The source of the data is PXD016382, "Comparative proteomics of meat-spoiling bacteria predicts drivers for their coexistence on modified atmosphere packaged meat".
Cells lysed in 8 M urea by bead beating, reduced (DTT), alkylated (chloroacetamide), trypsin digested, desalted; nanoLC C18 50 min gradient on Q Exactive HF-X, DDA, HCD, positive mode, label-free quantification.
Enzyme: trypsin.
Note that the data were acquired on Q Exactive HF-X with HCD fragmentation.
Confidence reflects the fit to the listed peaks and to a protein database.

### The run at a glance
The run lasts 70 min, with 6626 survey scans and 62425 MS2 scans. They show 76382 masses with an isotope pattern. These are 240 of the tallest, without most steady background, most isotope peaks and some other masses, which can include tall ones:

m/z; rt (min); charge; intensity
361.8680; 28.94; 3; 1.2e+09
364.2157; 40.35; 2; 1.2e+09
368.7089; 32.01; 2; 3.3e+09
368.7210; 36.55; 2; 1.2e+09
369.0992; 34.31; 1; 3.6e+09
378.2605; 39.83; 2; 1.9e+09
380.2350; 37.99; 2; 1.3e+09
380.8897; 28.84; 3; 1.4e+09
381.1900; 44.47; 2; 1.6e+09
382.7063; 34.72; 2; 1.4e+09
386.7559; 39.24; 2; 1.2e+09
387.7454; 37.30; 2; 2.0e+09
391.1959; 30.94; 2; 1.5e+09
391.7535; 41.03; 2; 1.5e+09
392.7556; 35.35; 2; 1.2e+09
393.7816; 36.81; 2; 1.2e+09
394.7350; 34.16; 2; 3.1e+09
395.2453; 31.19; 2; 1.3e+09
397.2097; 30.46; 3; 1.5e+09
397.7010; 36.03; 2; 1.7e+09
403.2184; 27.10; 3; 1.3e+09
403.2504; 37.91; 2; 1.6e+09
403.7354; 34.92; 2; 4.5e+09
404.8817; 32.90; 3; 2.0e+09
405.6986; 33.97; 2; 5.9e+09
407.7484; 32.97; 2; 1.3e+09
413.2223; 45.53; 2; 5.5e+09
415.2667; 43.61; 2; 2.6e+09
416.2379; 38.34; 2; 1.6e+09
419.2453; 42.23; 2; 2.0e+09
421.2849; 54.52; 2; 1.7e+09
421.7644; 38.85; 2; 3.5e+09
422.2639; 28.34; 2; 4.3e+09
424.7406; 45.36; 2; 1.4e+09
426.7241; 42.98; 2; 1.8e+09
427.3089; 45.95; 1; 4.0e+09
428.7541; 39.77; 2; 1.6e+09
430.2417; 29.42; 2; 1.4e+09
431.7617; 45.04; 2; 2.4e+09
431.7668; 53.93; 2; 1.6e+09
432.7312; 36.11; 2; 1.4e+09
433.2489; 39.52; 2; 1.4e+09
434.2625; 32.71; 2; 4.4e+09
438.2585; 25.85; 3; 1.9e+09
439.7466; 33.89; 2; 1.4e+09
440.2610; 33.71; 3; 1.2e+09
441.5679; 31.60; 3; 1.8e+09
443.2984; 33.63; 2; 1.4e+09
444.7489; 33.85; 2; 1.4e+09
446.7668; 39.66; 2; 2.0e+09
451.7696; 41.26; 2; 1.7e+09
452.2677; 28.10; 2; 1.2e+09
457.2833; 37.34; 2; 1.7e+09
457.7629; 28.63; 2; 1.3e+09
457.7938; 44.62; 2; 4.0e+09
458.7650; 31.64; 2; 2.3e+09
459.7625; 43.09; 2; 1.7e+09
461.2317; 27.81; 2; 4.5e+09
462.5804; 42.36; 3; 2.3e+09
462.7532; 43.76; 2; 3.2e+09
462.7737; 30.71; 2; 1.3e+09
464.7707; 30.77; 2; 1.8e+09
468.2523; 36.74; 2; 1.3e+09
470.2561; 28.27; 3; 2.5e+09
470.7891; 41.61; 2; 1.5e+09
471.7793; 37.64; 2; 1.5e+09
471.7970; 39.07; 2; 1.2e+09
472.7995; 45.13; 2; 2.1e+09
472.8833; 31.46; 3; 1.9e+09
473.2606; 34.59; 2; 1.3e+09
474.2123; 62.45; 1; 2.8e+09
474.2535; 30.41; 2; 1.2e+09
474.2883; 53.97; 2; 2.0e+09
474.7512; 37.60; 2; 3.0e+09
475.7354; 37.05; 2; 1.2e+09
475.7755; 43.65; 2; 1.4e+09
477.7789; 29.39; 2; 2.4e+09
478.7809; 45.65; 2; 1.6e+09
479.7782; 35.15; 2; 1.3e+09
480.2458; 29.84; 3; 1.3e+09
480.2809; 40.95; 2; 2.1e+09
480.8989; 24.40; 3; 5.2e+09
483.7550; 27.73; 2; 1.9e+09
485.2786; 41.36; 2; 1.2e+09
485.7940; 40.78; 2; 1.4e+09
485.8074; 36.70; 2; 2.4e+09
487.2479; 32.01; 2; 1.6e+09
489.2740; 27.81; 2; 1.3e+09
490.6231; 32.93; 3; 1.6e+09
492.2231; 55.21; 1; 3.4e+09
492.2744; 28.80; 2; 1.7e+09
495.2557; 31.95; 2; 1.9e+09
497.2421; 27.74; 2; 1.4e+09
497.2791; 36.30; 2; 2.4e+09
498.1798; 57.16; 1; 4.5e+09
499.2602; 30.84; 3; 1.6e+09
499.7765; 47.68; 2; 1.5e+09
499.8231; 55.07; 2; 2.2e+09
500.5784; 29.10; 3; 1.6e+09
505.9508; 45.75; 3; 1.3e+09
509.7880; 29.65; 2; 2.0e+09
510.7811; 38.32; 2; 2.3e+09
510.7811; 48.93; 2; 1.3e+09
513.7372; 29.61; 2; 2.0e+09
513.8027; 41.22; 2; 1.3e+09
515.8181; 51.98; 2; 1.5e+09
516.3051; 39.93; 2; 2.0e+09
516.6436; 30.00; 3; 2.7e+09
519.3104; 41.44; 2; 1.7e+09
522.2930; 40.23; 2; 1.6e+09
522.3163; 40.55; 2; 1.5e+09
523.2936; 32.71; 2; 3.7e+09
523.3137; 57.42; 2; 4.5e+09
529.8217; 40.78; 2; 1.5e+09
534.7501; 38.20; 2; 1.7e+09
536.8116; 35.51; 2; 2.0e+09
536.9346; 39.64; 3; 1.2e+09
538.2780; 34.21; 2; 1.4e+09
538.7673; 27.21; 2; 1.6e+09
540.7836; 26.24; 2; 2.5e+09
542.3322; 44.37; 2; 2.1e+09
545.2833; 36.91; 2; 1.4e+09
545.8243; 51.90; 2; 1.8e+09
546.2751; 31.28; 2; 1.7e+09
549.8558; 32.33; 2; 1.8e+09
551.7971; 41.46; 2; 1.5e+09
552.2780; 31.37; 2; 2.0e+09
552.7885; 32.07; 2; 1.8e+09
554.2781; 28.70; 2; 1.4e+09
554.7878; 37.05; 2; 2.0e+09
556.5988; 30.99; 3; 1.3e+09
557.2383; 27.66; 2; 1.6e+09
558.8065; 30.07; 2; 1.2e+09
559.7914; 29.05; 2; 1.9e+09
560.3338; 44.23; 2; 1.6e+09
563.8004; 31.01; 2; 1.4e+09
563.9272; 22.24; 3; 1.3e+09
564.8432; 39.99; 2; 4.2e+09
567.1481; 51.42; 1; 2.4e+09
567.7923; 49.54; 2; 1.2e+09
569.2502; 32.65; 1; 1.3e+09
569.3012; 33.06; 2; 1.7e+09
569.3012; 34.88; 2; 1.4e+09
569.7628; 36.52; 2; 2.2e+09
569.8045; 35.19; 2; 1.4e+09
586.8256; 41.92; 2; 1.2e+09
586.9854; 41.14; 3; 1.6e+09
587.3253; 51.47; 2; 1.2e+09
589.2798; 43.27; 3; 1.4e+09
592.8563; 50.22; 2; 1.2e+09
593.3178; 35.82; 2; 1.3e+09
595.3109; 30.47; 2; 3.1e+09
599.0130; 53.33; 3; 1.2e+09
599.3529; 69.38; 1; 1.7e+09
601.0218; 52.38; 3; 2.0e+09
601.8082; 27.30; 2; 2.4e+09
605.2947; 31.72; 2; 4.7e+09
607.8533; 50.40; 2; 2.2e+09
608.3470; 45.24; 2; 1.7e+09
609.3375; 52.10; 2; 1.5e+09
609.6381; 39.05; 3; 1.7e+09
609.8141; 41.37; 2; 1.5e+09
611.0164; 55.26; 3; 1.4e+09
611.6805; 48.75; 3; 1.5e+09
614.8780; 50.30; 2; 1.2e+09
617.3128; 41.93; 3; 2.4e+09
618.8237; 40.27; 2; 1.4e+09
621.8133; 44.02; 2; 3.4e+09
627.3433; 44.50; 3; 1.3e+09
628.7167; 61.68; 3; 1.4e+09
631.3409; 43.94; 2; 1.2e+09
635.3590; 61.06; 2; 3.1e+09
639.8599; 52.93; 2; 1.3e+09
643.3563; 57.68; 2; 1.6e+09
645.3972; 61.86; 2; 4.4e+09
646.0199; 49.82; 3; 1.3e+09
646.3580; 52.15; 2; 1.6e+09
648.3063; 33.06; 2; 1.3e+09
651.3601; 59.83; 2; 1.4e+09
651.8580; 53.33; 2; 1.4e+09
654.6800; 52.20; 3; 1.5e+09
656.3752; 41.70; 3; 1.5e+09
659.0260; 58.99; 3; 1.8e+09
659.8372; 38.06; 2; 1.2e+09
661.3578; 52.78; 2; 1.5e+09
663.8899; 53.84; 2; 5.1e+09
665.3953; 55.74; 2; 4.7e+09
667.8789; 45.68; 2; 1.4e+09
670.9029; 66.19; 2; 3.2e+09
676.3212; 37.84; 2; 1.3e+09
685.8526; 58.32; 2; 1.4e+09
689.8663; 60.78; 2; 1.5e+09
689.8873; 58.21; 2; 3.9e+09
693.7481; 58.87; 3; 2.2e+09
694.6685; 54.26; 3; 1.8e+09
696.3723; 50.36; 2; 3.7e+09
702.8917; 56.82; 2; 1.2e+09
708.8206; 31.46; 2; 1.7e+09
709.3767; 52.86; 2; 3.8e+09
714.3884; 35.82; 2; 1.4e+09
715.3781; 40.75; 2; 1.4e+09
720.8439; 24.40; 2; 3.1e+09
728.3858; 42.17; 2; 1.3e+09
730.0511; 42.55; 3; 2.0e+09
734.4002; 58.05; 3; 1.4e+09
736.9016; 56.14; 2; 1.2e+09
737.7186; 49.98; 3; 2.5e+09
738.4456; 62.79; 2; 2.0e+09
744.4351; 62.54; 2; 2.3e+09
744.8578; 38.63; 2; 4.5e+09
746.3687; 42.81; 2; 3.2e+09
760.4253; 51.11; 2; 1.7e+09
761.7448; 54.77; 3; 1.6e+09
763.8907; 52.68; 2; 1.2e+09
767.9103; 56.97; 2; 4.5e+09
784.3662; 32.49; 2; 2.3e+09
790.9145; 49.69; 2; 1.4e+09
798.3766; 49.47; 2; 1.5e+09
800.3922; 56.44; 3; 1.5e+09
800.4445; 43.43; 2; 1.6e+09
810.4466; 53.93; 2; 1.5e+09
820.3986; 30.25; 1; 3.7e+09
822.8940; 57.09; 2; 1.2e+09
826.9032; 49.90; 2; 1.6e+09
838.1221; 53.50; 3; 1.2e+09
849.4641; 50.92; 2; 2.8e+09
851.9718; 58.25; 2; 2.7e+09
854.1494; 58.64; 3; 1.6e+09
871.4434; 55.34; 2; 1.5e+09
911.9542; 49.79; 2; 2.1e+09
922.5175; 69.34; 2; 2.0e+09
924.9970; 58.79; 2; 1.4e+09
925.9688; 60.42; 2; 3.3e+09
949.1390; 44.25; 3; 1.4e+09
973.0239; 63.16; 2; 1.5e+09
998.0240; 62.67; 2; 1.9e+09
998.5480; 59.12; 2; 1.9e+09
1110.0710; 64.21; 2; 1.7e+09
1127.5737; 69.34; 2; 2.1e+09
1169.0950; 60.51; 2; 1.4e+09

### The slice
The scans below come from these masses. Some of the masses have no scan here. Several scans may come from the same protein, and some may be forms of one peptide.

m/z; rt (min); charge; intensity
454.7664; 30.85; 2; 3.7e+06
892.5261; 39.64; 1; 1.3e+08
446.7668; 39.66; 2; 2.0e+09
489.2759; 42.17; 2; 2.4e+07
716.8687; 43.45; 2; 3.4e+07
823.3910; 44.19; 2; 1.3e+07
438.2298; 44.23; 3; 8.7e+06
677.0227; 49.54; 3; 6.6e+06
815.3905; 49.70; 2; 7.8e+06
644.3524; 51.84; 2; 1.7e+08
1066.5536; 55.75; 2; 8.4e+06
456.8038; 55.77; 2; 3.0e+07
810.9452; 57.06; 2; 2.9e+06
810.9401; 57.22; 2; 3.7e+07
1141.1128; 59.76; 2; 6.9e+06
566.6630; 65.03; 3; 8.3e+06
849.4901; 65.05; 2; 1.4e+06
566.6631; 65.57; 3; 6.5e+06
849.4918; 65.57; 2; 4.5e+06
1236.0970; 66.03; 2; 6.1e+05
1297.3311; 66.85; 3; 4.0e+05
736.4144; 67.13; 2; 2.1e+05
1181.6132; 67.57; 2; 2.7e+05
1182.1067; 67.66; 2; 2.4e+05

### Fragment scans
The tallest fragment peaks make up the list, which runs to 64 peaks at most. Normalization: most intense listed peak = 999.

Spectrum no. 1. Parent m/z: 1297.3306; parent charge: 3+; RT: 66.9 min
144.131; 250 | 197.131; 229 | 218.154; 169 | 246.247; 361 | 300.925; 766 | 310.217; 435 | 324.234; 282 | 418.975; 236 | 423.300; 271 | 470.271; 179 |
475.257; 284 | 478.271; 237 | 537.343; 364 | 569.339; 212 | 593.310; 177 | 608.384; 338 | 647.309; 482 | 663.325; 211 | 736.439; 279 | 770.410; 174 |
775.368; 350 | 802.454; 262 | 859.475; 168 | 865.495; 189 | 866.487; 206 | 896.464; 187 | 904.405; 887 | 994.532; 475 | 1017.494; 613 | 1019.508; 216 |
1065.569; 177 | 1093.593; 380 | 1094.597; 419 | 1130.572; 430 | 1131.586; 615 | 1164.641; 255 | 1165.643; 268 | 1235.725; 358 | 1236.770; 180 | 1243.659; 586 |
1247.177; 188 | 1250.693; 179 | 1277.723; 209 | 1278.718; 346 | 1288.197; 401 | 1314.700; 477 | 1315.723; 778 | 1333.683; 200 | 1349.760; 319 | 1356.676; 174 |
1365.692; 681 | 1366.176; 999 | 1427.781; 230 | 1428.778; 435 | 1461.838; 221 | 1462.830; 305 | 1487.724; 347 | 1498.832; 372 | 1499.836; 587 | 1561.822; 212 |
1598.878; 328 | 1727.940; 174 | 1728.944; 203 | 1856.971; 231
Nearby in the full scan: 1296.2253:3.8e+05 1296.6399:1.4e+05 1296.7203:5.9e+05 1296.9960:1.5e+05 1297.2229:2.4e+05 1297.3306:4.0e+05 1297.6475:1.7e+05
Peak annotations: -
Peptide: unknown

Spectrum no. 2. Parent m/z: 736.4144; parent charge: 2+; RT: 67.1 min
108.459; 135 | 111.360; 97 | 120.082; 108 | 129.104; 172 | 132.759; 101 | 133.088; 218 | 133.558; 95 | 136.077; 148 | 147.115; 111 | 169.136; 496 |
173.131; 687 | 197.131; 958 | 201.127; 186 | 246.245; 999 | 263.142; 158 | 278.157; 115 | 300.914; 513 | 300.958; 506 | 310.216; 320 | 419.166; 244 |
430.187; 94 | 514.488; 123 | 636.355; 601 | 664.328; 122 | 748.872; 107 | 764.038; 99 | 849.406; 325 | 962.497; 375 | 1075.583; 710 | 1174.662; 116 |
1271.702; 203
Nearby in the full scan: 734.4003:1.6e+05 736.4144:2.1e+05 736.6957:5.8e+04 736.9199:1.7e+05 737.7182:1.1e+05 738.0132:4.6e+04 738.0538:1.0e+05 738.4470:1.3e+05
Peak annotations: 147.115: y1 +K, 278.157: y2 +M, 849.406: y7, 962.497: y8 +L, 1075.583: y9 +I, 1174.662: y10 +V, 1271.702: y11 +P, 636.355: y11(2+), 201.127: b2 +TV, 129.104: y1-H2O, 173.131: a2, 310.216: int. PVI
Peptide: TVPVILDIVEDMK
Probability correct: 99%

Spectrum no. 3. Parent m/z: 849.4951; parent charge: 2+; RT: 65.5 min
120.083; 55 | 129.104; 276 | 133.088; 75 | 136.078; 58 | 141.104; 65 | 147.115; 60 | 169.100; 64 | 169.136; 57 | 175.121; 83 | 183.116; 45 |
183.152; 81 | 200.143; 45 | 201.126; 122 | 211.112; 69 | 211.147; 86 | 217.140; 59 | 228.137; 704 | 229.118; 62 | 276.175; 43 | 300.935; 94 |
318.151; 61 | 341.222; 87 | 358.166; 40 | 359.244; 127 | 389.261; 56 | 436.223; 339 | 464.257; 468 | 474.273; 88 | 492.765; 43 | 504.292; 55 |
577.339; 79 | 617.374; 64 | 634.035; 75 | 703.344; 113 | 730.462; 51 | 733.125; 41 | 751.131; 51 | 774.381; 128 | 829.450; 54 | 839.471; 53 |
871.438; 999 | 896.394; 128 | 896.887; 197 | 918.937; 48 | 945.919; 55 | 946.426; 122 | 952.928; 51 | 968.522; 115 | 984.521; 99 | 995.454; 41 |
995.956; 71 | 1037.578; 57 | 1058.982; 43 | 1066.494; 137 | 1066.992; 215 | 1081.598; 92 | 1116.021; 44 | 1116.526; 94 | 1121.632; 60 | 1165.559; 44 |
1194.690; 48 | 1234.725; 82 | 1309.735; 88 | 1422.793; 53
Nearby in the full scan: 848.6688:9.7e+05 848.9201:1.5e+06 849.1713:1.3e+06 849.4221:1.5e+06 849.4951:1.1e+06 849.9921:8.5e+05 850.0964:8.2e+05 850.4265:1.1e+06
Peak annotations: 147.115: y1 +K, 464.257: y4 +PGY, 577.339: y5 +L, 839.471: y7 +YV, 968.522: y8 +E, 1081.598: y9 +L, 1194.690: y10 +L, 1309.735: y11 +D, 1422.793: y12 +I, 276.175: b2 +KF, 389.261: b3 +I, 504.292: b4 +D, 617.374: b5 +L, 730.462: b6 +L, 1121.632: b9 +EYV, 1234.725: b10 +L, 129.104: y1-H2O, 120.083: imm(F), 136.078: imm(Y)
Peptide: KFIDLLEYVLPGYK
Probability correct: 99%

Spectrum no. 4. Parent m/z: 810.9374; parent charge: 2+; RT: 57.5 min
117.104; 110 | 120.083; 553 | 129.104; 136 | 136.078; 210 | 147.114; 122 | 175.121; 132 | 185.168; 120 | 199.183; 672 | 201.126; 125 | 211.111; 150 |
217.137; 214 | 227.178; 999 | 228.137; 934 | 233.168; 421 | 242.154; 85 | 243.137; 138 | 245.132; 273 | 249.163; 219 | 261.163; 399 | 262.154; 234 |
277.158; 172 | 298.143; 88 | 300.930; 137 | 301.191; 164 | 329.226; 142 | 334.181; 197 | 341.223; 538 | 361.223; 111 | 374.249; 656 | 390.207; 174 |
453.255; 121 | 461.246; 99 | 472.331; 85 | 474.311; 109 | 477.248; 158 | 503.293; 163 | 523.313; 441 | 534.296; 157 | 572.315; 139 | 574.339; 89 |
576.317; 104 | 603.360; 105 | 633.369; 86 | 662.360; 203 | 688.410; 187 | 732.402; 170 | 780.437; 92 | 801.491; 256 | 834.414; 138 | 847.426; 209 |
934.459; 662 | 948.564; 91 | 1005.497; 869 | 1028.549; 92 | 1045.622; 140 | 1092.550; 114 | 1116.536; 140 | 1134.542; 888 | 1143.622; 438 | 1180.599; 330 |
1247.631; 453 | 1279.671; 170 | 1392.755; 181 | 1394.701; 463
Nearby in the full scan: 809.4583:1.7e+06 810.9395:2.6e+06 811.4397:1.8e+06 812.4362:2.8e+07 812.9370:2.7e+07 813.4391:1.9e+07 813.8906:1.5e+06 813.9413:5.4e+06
Peak annotations: 175.121: y1 +R, 262.154: y2 +S, 361.223: y3 +V, 474.311: y4 +L, 732.402: y6 +EE, 847.426: y7 +D, 934.459: y8 +S, 1005.497: y9 +A, 1134.542: y10 +E, 1247.631: y11 +L, 1394.701: y12 +F, 227.178: b2 +IL, 374.249: b3 +F, 1116.536: y10-H2O, 199.183: a2, 233.168: int. LF-CO, 243.137: int. LE, 261.163: int. LF, 390.207: int. FLE, 461.246: int. FLEA, 503.293: int. LFLE, 120.083: imm(F)
Peptide: ILFLEASDEELVSR
Probability correct: 99%

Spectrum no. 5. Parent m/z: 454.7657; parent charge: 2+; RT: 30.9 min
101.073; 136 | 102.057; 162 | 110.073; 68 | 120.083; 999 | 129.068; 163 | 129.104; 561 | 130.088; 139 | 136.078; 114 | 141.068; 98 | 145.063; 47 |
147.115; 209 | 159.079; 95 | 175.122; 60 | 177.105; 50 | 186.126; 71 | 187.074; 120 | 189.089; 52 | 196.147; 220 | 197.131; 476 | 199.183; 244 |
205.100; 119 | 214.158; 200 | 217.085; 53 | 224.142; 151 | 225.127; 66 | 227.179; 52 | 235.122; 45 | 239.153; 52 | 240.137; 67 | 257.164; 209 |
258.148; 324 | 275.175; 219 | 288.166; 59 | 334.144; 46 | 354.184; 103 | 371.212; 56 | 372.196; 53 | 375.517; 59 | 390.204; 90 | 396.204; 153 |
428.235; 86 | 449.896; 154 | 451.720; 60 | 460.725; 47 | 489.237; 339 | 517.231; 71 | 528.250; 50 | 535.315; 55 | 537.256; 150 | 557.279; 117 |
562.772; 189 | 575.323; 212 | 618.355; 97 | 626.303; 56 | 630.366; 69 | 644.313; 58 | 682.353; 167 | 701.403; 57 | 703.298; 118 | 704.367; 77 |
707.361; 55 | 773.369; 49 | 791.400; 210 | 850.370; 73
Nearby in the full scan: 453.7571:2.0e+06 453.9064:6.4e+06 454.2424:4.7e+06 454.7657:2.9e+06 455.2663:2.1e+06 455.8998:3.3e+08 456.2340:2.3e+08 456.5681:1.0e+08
Peak annotations: 147.115: y1 +K, 535.315: y5, 682.353: y6 +M[Oxidation], 227.179: b2 +LI, 130.088: y1-NH3, 199.183: a2
Peptide: LIM[Oxidation]TVSTK
Probability correct: 90%

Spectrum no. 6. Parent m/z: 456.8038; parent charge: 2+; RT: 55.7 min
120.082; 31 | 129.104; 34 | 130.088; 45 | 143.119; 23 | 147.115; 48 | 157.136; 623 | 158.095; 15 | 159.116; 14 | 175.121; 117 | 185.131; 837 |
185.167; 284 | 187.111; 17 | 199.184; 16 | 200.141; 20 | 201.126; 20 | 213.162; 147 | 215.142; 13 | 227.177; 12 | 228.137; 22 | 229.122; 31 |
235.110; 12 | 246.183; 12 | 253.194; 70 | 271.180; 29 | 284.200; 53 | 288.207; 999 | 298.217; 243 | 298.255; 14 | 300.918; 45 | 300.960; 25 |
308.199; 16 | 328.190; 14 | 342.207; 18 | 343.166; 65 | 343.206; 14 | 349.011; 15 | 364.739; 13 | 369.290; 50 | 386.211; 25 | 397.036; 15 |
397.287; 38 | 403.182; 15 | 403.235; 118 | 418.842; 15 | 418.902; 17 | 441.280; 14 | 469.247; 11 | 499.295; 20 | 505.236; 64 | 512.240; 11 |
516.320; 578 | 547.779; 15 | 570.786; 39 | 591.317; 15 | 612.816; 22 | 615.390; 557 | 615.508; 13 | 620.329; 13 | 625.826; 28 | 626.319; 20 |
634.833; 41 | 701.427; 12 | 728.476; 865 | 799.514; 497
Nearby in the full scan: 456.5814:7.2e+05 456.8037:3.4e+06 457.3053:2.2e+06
Peak annotations: 175.121: y1 +R, 288.207: y2 +L, 403.235: y3 +D, 516.320: y4 +I, 615.390: y5 +V, 308.199: y5(2+), 728.476: y6 +L, 364.739: y6(2+), 799.514: y7 +A, 185.131: b2 +IA, 298.217: b3 +L, 397.287: b4 +V, 158.095: y1-NH3, 271.180: y2-NH3, 386.211: y3-NH3, 499.295: y4-NH3, 157.136: a2, 369.290: a4, 185.167: int. LV-CO, 201.126: int. ID-CO, 213.162: int. LV, 229.122: int. ID, 284.200: int. ALV, 328.190: int. VID, 342.207: int. IDL, 441.280: int. LVID
Peptide: IALVIDLR
Probability correct: 99%

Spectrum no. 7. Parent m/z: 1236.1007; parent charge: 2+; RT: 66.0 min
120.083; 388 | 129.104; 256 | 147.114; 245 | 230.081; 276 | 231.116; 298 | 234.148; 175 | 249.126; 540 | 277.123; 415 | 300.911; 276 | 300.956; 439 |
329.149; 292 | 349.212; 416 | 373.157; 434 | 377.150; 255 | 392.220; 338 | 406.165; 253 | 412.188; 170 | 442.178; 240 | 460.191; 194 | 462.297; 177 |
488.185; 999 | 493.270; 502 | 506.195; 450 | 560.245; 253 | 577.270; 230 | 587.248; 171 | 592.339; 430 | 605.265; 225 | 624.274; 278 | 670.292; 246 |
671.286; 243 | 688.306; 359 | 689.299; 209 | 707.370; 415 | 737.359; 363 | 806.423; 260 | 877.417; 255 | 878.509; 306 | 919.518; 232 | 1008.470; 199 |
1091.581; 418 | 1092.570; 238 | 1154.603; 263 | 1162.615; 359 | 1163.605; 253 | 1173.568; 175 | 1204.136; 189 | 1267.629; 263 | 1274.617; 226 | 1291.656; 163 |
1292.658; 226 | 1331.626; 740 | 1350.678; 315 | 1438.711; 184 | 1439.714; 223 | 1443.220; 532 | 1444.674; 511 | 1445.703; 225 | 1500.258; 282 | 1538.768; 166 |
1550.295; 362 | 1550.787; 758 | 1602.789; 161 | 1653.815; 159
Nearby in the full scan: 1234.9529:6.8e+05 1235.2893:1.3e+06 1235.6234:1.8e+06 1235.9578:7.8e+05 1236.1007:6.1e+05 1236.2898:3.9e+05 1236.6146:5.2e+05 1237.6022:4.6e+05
Peak annotations: 147.114: y1 +K, 349.212: y3 +TT, 462.297: y4 +I, 1173.568: y10, 1274.617: y11 +T, 1331.626: y12 +G, 1602.789: y15 +SAI, 624.274: b5, 737.359: b6 +I, 1444.674: b13, 129.104: y1-H2O, 592.339: y5-NH3, 1267.629: y12-CH4SO, 1008.470: b9-H2O, 406.165: int. FEE, 120.083: imm(F)
Peptide: AFFEEIMSAIGTM[Oxidation]DNTSFITTK via the M+1 peak
Probability correct: 90%

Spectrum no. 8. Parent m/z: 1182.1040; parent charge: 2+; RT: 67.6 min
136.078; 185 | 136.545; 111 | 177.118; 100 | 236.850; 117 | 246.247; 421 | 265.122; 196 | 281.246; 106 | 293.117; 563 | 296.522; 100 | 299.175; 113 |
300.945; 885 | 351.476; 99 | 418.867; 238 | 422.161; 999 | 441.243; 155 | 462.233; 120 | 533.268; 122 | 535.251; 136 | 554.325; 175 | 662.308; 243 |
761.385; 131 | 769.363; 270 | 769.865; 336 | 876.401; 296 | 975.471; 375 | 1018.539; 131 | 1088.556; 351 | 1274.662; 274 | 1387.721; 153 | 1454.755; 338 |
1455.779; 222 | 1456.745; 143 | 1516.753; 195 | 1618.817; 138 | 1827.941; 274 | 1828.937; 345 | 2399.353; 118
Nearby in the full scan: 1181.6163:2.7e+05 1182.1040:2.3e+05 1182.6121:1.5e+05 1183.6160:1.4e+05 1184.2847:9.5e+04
Peak annotations: 662.308: y6, 876.401: y8 +DV, 1516.753: y13, 1827.941: y16 +PLT, 293.117: b2 +YE, 422.161: b3 +E, 975.471: b8, 1088.556: b9 +L, 1387.721: b11 +WL, 265.122: a2, 554.325: int. PLTEL, 136.078: imm(Y), 1828.937: y16 13C
Peptide: YEELPLTELWLVDVEAGEEK via the M+1 peak
Probability correct: 90%

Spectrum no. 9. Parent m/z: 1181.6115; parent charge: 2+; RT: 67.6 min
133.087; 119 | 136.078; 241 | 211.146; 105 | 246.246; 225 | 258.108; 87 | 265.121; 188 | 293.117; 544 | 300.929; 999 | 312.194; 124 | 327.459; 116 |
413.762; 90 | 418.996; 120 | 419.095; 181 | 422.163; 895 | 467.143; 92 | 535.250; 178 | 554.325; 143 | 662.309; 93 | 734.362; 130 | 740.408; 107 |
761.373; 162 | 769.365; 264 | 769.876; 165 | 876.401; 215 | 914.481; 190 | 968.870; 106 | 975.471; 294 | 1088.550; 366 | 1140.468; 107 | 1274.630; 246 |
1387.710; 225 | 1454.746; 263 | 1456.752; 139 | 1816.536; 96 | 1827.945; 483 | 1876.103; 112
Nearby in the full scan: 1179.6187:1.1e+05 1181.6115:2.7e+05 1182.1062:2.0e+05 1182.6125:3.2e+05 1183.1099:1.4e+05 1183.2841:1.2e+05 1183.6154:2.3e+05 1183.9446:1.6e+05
Peak annotations: 662.309: y6, 761.373: y7 +V, 876.401: y8 +D, 1827.945: y16, 914.481: y16(2+), 293.117: b2 +YE, 422.163: b3 +E, 535.250: b4 +L, 975.471: b8, 1088.550: b9 +L, 1274.630: b10 +W, 1387.710: b11 +L, 265.121: a2, 211.146: int. LP, 258.108: int. EAG, 312.194: int. PLT, 554.325: int. PLTEL, 740.408: int. PLTELW, 136.078: imm(Y)
Peptide: YEELPLTELWLVDVEAGEEK
Probability correct: 90%

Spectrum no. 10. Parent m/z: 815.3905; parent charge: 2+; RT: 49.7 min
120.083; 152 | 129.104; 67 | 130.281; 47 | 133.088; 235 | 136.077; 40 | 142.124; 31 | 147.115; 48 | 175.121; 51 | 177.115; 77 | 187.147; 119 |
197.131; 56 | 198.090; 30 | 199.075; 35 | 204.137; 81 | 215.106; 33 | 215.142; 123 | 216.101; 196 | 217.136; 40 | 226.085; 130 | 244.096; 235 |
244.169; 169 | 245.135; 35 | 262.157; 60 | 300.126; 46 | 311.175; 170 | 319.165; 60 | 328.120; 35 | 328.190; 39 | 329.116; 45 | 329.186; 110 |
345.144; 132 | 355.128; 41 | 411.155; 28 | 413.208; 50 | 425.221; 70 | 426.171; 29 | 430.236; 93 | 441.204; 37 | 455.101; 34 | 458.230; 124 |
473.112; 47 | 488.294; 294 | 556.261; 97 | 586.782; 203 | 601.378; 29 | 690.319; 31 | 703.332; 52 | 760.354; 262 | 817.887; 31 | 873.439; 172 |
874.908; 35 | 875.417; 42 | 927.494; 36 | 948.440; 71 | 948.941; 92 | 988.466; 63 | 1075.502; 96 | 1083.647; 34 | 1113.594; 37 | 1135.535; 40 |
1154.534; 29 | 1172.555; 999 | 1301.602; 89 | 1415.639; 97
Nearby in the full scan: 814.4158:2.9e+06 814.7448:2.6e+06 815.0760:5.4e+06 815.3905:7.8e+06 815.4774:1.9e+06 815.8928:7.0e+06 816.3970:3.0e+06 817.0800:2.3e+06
Peak annotations: 175.121: y1 +R, 262.157: y2 +S, 425.221: y3 +Y, 556.261: y4 +M, 703.332: y5 +F, 760.354: y6 +G, 873.439: y7 +L, 988.466: y8 +D, 1075.502: y9 +S, 1172.555: y10 +P, 586.782: y10(2+), 1301.602: y11 +E, 1415.639: y12 +N, 215.142: b2 +IT, 329.186: b3 +N, 458.230: b4 +E, 1154.534: y10-H2O, 197.131: b2-H2O, 311.175: b3-H2O, 441.204: b4-NH3, 187.147: a2, 430.236: a4, 198.090: int. TN-H2O, 216.101: int. TN, 226.085: int. NE-H2O, 244.096: int. NE, 345.144: int. TNE, 413.208: int. PSDL, 120.083: imm(F), 136.077: imm(Y)
Peptide: ITNEPSDLGFMYSR
Probability correct: 99%

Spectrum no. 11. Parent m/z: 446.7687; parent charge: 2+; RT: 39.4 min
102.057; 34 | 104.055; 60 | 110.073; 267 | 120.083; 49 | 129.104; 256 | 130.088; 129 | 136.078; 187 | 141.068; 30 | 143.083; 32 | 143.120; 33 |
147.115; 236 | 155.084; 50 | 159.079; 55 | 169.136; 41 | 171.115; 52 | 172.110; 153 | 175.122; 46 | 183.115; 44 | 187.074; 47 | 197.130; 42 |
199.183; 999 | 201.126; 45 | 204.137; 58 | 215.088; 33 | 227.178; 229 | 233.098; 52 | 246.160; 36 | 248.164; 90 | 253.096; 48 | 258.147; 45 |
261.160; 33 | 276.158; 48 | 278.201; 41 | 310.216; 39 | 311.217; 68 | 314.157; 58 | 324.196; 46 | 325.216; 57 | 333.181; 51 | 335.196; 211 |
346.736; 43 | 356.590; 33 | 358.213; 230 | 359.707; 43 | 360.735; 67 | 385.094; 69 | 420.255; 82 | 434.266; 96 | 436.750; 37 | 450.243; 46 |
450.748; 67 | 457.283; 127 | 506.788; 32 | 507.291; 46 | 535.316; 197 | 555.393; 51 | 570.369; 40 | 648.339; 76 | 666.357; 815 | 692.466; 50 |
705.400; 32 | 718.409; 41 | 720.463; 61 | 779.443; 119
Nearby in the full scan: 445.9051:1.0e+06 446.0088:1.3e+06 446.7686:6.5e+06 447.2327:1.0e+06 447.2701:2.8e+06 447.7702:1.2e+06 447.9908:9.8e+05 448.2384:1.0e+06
Relative to scan 5, the neutral mass is about 15.99 Da lighter. Shared peaks include scan 5's b2, y1 and y5. Shifted by that mass: scan 5's y6 to 666.357.
Peak annotations: 147.115: y1 +K, 248.164: y2 +T, 335.196: y3 +S, 434.266: y4 +V, 535.316: y5 +T, 666.357: y6 +M, 779.443: y7 +I, 227.178: b2 +LI, 129.104: y1-H2O, 130.088: y1-NH3, 199.183: a2, 183.115: int. TV-H2O, 201.126: int. TV, 215.088: int. MT-H2O, 233.098: int. MT, 104.055: imm(M)
Peptide: LIMTVSTK
Probability correct: 99%

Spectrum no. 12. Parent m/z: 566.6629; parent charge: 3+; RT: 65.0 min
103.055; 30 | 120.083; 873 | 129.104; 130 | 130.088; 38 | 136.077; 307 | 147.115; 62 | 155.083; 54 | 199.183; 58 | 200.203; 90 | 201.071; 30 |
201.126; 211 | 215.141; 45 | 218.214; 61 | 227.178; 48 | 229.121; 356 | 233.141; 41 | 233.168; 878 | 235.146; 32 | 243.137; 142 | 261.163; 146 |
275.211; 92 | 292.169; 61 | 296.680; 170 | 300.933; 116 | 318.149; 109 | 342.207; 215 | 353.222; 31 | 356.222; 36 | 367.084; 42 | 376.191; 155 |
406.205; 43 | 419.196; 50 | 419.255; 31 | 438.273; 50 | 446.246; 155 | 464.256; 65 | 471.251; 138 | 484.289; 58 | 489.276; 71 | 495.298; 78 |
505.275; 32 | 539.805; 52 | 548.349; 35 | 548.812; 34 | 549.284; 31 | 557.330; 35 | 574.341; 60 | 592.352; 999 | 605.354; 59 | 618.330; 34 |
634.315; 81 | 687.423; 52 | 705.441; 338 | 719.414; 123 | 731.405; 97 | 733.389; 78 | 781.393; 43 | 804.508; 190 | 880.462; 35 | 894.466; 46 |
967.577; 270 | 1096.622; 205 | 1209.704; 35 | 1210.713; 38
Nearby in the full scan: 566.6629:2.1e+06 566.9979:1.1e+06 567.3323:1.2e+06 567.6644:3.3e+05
Peak annotations: 147.115: y1 +K, 275.211: y2 +K, 438.273: y3 +Y, 495.298: y4 +G, 592.352: y5 +P, 296.680: y5(2+), 705.441: y6 +L, 353.222: y6(2+), 804.508: y7 +V, 967.577: y8 +Y, 484.289: y8(2+), 1096.622: y9 +E, 548.812: y9(2+), 1209.704: y10 +L, 605.354: y10(2+), 719.414: y12(2+) +DL, 261.163: b2 +FI, 376.191: b3 +D, 489.276: b4 +L, 731.405: b6 +LE, 894.466: b7 +Y, 129.104: y1-H2O, 130.088: y1-NH3, 539.805: y9-H2O(2+), 233.168: a2, 155.083: int. PG, 199.183: int. LL-CO, 201.126: int. ID-CO, 215.141: int. LE-CO, 227.178: int. LL, 229.121: int. ID, 243.137: int. LE, 292.169: int. YK, 318.149: int. PGY, 342.207: int. IDL, 356.222: int. LLE, 406.205: int. LEY, 446.246: int. PGYK, 471.251: int. DLLE, 505.275: int. LEYV, 120.083: imm(F), 136.077: imm(Y), 1210.713: y10 13C
Peptide: FIDLLEYVLPGYKK
Probability correct: 99%

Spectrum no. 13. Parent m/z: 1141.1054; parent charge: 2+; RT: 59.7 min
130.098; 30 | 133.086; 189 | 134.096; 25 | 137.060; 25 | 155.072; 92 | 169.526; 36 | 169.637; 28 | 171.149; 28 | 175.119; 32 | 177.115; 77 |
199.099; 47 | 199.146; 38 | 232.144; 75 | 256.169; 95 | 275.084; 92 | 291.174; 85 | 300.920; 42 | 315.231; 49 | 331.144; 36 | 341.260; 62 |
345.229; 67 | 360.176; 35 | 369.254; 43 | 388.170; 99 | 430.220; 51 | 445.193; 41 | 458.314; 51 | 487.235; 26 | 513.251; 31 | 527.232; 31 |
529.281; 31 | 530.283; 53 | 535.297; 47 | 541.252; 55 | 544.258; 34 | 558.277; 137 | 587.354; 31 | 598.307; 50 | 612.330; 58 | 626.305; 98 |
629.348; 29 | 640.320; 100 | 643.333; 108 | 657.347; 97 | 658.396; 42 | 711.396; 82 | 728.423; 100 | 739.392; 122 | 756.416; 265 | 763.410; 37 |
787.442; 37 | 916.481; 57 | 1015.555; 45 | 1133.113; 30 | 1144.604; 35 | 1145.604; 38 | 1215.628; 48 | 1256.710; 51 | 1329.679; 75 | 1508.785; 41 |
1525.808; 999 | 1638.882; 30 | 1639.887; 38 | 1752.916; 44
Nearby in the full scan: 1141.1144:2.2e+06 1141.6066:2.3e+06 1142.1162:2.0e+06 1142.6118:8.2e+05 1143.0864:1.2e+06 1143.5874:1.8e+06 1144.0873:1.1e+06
Peak annotations: 175.119: y1 +R, 232.144: y2 +G, 345.229: y3 +L, 458.314: y4 +I, 587.354: y5 +E, 658.396: y6 +A, 787.442: y7 +E, 916.481: y8 +E, 1015.555: y9 +V, 1144.604: y10 +E, 1215.628: y11 +A, 1329.679: y12 +N, 1525.808: y14 +PV, 763.410: y14(2+), 1638.882: y15 +I, 1752.916: y16 +N, 199.146: b2 +VV, 256.169: b3 +G, 369.254: b4 +L, 529.281: b5 +C[Carbamidomethyl], 643.333: b6 +N, 756.416: b7 +I, 1508.785: y14-NH3, 626.305: b6-NH3, 739.392: b7-NH3, 171.149: a2, 341.260: a4, 728.423: a7, 275.084: int. C[Carbamidomethyl]N, 388.170: int. LC[Carbamidomethyl]N, 430.220: int. VGLC[Carbamidomethyl], 445.193: int. GLC[Carbamidomethyl]N, 1145.604: y10 13C, 1639.887: y15 13C
Peptide: VVGLC[Carbamidomethyl]NIPVNAEVEEAEILGR
Probability correct: 90%

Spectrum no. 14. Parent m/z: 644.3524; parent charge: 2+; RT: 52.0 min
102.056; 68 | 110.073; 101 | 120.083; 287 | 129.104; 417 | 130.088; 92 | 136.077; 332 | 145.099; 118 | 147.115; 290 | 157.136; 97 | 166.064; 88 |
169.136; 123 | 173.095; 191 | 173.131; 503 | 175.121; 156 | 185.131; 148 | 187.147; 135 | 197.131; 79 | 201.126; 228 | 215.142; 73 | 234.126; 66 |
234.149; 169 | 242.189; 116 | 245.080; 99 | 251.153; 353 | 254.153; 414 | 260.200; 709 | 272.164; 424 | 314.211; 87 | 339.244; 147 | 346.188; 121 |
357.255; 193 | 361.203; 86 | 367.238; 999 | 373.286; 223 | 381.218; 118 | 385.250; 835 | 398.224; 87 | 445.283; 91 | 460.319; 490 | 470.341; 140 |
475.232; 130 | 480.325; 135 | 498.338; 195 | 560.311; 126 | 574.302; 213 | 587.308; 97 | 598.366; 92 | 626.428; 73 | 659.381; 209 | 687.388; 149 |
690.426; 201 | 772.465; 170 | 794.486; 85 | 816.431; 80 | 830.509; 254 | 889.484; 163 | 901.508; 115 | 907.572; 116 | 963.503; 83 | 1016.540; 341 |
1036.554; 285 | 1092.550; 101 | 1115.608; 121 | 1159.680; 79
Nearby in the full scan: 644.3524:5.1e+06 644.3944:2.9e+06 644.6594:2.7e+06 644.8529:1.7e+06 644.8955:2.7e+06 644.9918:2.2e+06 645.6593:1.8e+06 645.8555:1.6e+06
Peak annotations: 147.115: y1 +K, 260.200: y2 +I, 445.283: y4 +NA, 560.311: y5 +D, 659.381: y6 +V, 772.465: y7 +L, 901.508: y8 +E, 1016.540: y9 +D, 1115.608: y10 +V, 173.095: b2 +AT, 272.164: b3 +V, 129.104: y1-H2O, 130.088: y1-NH3, 242.189: y2-H2O, 314.211: y3-NH3, 254.153: b3-H2O, 145.099: a2, 102.056: imm(E)
Peptide: ATVDELVDNAIK
Probability correct: 99%
Probable second peptide in the scan: TLDEGQPVEFEIVEGNR, 3+, precursor 644.66. Ions: 175.121: y1, 215.142: b2, 346.188: y3, 475.232: y4, 574.302: y5, 687.388: y6, 816.431: y7, 963.503: y8, 1092.550: y9

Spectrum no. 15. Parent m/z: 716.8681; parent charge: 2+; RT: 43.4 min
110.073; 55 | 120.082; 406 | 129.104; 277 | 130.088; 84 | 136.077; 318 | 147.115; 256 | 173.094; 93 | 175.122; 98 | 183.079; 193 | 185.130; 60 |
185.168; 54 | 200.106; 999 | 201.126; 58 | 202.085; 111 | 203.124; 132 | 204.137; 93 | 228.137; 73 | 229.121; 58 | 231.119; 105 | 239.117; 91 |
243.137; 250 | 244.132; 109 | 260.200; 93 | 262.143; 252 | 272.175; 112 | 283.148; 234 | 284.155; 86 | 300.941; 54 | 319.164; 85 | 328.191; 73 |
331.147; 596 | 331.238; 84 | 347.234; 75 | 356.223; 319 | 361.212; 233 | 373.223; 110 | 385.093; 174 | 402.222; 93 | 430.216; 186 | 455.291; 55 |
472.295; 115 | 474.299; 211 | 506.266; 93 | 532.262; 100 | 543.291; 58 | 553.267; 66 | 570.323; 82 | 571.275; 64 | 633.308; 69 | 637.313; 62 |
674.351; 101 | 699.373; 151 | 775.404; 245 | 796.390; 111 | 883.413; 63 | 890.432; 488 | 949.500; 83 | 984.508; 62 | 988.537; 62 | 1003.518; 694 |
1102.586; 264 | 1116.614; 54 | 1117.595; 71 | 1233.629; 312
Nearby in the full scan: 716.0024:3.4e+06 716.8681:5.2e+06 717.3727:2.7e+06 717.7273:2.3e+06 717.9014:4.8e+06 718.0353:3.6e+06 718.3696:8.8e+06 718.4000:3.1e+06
Peak annotations: 175.122: y1 +R, 272.175: y2 +P, 373.223: y3 +T, 472.295: y4 +V, 674.351: y6 +SD, 775.404: y7 +T, 890.432: y8 +D, 1003.518: y9 +I, 1102.586: y10 +V, 1233.629: y11 +M, 200.106: b2 +AQ, 331.147: b3 +M, 430.216: b4 +V, 183.079: b2-NH3, 402.222: a4, 201.126: int. VT, 203.124: int. MV-CO, 229.121: int. ID, 231.119: int. MV, 328.191: int. VID
Peptide: AQMVIDTSDVTPR
Probability correct: 99%

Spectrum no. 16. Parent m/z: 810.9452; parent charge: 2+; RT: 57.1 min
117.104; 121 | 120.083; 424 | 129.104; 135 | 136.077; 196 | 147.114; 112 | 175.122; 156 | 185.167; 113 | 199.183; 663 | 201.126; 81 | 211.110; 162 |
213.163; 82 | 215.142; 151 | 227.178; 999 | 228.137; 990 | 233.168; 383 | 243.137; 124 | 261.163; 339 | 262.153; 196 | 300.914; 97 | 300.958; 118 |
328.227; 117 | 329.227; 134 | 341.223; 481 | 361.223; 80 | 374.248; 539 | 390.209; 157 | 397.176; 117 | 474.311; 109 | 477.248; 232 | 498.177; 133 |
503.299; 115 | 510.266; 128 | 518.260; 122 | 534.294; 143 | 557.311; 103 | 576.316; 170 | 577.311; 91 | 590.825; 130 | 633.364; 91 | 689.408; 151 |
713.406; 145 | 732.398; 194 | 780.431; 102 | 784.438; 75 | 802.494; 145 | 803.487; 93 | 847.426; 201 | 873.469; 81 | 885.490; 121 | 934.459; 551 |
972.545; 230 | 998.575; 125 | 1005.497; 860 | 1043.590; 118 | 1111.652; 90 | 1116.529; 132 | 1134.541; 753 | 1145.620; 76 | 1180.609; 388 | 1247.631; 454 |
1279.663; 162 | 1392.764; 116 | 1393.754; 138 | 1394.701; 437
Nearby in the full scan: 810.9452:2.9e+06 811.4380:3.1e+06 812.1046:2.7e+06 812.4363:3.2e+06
The same precursor as scan 4 and at about the same time. Recurring here: scan 4's y4, y6, y7, y8, y9, y10, y11 and y12.
Peak annotations: 175.122: y1 +R, 262.153: y2 +S, 361.223: y3 +V, 474.311: y4 +L, 732.398: y6 +EE, 847.426: y7 +D, 934.459: y8 +S, 1005.497: y9 +A, 1134.541: y10 +E, 1247.631: y11 +L, 1394.701: y12 +F, 227.178: b2 +IL, 374.248: b3 +F, 1116.529: y10-H2O, 199.183: a2, 185.167: int. LV-CO, 213.163: int. LV, 215.142: int. LE-CO, 233.168: int. LF-CO, 243.137: int. LE, 261.163: int. LF, 390.209: int. FLE, 120.083: imm(F)
Peptide: ILFLEASDEELVSR
Probability correct: 90%
Probable second peptide in the scan: VQLVGDDLFVTNTAK, 2+, precursor 810.45. Ions: 147.114: y1, 228.137: b2, 341.223: b3, 534.294: y5, 633.364: y6, 780.431: y7, 1279.663: y12

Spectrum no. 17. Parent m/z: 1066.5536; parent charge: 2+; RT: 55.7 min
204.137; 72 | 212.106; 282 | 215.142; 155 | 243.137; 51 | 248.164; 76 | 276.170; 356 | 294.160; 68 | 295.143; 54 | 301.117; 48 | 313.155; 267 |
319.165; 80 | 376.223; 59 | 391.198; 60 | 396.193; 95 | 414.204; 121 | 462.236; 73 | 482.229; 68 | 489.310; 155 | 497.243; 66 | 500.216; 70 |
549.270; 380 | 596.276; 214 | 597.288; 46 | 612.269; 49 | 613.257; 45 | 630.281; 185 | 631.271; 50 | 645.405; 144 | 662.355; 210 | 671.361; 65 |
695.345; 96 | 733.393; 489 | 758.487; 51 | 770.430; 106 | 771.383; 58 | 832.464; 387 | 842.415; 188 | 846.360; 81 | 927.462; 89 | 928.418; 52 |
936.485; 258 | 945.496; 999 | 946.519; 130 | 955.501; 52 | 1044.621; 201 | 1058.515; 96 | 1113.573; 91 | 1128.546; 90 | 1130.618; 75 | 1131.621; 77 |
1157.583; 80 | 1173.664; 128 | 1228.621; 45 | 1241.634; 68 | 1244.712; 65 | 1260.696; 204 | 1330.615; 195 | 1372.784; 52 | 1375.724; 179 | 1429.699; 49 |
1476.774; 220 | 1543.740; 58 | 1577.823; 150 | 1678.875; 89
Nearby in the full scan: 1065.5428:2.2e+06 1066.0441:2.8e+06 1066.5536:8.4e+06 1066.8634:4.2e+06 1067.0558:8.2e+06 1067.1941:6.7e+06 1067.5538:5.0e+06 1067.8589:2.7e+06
Peak annotations: 276.170: y2 +TR, 391.198: y3 +D, 462.236: y4 +A, 549.270: y5 +S, 662.355: y6 +L, 733.393: y7 +A, 832.464: y8 +V, 1044.621: y10 +VI, 1173.664: y11 +E, 1260.696: y12 +S, 1375.724: y13 +D, 1476.774: y14 +T, 1577.823: y15 +T, 1678.875: y16 +T, 945.496: y18(2+) +PN, 243.137: b2 +EI, 936.485: y18-H2O(2+), 215.142: a2, 212.106: int. PN, 295.143: int. PNT-H2O, 313.155: int. PNT, 414.204: int. PNTT, 630.281: int. PNTTTD
Peptide: EIPNTTTDSEVIVALSADTR
Probability correct: 99%

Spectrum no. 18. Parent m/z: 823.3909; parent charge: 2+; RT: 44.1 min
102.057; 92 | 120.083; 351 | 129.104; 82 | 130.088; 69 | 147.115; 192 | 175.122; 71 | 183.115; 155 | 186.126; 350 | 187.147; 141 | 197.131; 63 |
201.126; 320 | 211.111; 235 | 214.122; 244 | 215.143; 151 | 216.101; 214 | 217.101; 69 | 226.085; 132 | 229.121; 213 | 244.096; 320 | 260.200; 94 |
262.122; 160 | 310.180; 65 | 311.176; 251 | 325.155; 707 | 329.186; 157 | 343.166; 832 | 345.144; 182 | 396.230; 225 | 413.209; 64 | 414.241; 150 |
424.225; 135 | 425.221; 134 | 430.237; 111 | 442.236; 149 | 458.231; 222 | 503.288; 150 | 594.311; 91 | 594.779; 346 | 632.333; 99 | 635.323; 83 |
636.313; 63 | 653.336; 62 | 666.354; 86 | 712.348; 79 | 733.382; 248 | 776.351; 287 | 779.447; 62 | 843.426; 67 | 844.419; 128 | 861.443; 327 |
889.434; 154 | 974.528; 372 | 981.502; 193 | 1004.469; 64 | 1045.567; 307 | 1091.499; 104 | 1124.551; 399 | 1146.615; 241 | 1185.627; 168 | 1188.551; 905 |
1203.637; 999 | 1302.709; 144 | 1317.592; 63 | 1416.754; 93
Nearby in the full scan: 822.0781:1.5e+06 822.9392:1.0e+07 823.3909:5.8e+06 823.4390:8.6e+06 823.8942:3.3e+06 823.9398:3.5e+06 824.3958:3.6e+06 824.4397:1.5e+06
Relative to scan 10, this peptide measures about 16.00 Da heavier. Recurring here: that scan's b2, b3, b4, y1 and y3. Moved by the same mass: that scan's y6 to 776.351, y7 to 889.434, y8 to 1004.469, y9 to 1091.499, y10 to 1188.551.
Peak annotations: 175.122: y1 +R, 425.221: y3 +YS, 776.351: y6 +GFM[Oxidation], 889.434: y7 +L, 1004.469: y8 +D, 1091.499: y9 +S, 1188.551: y10 +P, 594.779: y10(2+), 1317.592: y11 +E, 215.143: b2 +IT, 329.186: b3 +N, 458.231: b4 +E, 712.348: y6-CH4SO, 1124.551: y10-CH4SO, 197.131: b2-H2O, 311.176: b3-H2O, 187.147: a2, 430.237: a4, 345.144: int. TNE, 413.209: int. PSDL, 102.057: imm(E), 120.083: imm(F)
Peptide: ITNEPSDLGFM[Oxidation]YSR
Probability correct: 99%
Probable second peptide in the scan: EVNVGTAIQTENEIK, 2+, precursor 822.94. Ions: 147.115: y1, 229.121: b2, 260.200: y2, 343.166: b3, 442.236: b4, 503.288: y4, 632.333: y5, 733.382: y6, 861.443: y7, 974.528: y8, 1045.567: y9, 1146.615: y10, 1203.637: y11, 1302.709: y12, 1416.754: y13

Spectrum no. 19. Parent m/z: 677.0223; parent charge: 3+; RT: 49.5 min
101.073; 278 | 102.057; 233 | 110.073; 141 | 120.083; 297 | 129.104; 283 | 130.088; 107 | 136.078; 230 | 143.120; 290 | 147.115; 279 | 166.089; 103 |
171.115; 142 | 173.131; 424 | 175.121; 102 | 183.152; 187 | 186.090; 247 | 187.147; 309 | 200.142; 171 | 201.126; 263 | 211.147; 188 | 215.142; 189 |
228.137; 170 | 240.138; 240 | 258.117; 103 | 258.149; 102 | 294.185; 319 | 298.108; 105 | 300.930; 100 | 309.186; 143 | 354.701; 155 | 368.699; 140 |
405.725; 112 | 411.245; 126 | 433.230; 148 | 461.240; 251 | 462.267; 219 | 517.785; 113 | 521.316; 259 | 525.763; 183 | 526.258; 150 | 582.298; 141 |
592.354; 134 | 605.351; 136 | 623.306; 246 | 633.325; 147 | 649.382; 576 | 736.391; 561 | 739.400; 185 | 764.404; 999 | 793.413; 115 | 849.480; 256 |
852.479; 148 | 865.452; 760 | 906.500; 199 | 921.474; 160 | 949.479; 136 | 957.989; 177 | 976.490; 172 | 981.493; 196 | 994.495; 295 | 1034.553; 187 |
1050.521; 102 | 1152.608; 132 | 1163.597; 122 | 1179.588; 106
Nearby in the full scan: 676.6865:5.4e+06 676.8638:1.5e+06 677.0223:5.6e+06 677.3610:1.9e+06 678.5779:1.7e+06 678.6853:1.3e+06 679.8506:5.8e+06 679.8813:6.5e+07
Peak annotations: 147.115: y1 +K, 294.185: y2 +F, 521.316: y5 +GGI, 592.354: y6 +A, 649.382: y7 +G, 764.404: y8 +N[Deamidated], 865.452: y9 +T, 433.230: y9(2+), 994.495: y10 +E, 1179.588: y12 +GQ, 957.989: y19(2+), 211.147: b2 +IP, 605.351: b6, 736.391: b7 +M, 368.699: b7(2+), 849.480: b8 +I, 906.500: b9 +G, 1034.553: b10 +Q, 517.785: b10(2+), 1163.597: b11 +E, 129.104: y1-H2O, 130.088: y1-NH3, 976.490: y10-H2O, 949.479: y19-NH3(2+), 183.152: a2, 143.120: int. IG-CO, 171.115: int. IG, 173.131: int. LS-CO, 186.090: int. GQ, 201.126: int. LS, 228.137: int. GGI, 623.306: int. PLSHGM, 101.073: imm(Q), 102.057: imm(E), 110.073: imm(H), 120.083: imm(F)
Peptide: IPLSHGMIGQETN[Deamidated]GAGGIFK via the M+1 peak
Probability correct: 90%

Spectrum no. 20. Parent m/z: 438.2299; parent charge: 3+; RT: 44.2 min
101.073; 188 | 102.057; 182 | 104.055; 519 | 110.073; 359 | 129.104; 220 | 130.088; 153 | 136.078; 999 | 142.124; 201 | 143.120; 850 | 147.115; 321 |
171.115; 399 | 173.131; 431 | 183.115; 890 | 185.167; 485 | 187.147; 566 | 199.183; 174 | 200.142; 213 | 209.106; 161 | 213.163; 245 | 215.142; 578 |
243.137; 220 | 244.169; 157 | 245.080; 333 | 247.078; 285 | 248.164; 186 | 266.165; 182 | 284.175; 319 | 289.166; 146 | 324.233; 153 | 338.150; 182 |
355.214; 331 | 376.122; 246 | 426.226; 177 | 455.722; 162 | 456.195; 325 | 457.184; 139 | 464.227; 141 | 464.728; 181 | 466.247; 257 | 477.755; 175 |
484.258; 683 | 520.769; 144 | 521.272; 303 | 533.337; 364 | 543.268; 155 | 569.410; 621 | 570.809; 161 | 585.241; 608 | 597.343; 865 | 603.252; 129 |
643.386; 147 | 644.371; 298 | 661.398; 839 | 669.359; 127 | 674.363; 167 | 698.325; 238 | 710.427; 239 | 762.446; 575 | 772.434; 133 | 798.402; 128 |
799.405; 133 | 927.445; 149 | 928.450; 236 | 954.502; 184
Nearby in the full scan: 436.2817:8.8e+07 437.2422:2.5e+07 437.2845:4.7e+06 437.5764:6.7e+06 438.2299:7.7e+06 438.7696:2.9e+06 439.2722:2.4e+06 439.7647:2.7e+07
Peak annotations: 147.115: y1 +K, 284.175: y2 +H, 355.214: y3 +A, 484.258: y4 +E, 597.343: y5 +L, 710.427: y6 +L, 954.502: y8 +DE, 477.755: y8(2+), 603.252: b5, 129.104: y1-H2O, 130.088: y1-NH3, 266.165: y2-H2O, 466.247: y4-H2O, 456.195: b4-H2O, 457.184: b4-NH3, 585.241: b5-H2O, 698.325: b6-H2O, 101.073: a1, 200.142: a2, 338.150: int. EAH, 376.122: int. MDE, 102.057: imm(E), 104.055: imm(M), 110.073: imm(H)
Peptide: QVMDELLEAHK
Probability correct: 99%

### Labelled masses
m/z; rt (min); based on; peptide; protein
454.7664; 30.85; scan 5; LIM[Oxidation]TVSTK; 6-phospho-beta-glucosidase (A0AAW9JP56)
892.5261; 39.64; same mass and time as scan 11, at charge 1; LIMTVSTK; 6-phospho-beta-glucosidase (A0AAW9JP56)
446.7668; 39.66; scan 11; LIMTVSTK; 6-phospho-beta-glucosidase (A0AAW9JP56)
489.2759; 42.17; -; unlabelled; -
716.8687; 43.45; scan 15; AQMVIDTSDVTPR; rapZ
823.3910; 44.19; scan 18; ITNEPSDLGFM[Oxidation]YSR; VOC family protein (A0AAW9JXI1)
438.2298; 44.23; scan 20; QVMDELLEAHK; 6-phospho-beta-glucosidase (A0AAW9JP56)
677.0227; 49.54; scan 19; IPLSHGMIGQETN[Deamidated]GAGGIFK via the M+1 peak; 6-phospho-beta-glucosidase (A0AAW9JP56)
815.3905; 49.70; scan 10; ITNEPSDLGFMYSR; VOC family protein (A0AAW9JXI1)
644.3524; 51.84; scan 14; ATVDELVDNAIK; VOC family protein (A0AAW9JXI1)
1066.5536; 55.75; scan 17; EIPNTTTDSEVIVALSADTR; VOC family protein (A0AAW9JXI1)
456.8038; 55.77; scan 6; IALVIDLR; rapZ
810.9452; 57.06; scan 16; ILFLEASDEELVSR; rapZ
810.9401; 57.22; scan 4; ILFLEASDEELVSR; rapZ
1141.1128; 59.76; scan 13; VVGLC[Carbamidomethyl]NIPVNAEVEEAEILGR; 6-phospho-beta-glucosidase (A0AAW9JP56)
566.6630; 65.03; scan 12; FIDLLEYVLPGYKK; rapZ
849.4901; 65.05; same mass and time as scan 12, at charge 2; FIDLLEYVLPGYKK; rapZ
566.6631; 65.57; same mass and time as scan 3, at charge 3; KFIDLLEYVLPGYK; rapZ
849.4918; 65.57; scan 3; KFIDLLEYVLPGYK; rapZ
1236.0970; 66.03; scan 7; AFFEEIMSAIGTM[Oxidation]DNTSFITTK via the M+1 peak; rapZ
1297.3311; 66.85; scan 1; unlabelled; -
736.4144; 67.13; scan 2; TVPVILDIVEDMK; 6-phospho-beta-glucosidase (A0AAW9JP56)
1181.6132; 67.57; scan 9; YEELPLTELWLVDVEAGEEK; 6-phospho-beta-glucosidase (A0AAW9JP56)
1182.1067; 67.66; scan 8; YEELPLTELWLVDVEAGEEK via the M+1 peak; 6-phospho-beta-glucosidase (A0AAW9JP56)

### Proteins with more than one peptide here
- Scans 2, 5, 8, 9, 11, 13, 19 and 20: 6 peptides of 6-phospho-beta-glucosidase (RAK27_07060, A0AAW9JP56). These scans cover residues 28-47, 102-121, 125-137, 168-188, 334-341 and 422-432 of its 439 residues.
- Scans 3, 4, 6, 7, 12, 15 and 16: 6 peptides of RNase adapter RapZ (rapZ, A0AAW9JZ18). These scans cover residues 57-64, 67-102, 136-148 and 227-241 of its 295 residues.
- Scans 10, 14, 17 and 18: 3 peptides of VOC family protein (RAK27_16720, A0AAW9JXI1). These scans cover residues 66-97 and 102-115 of its 138 residues.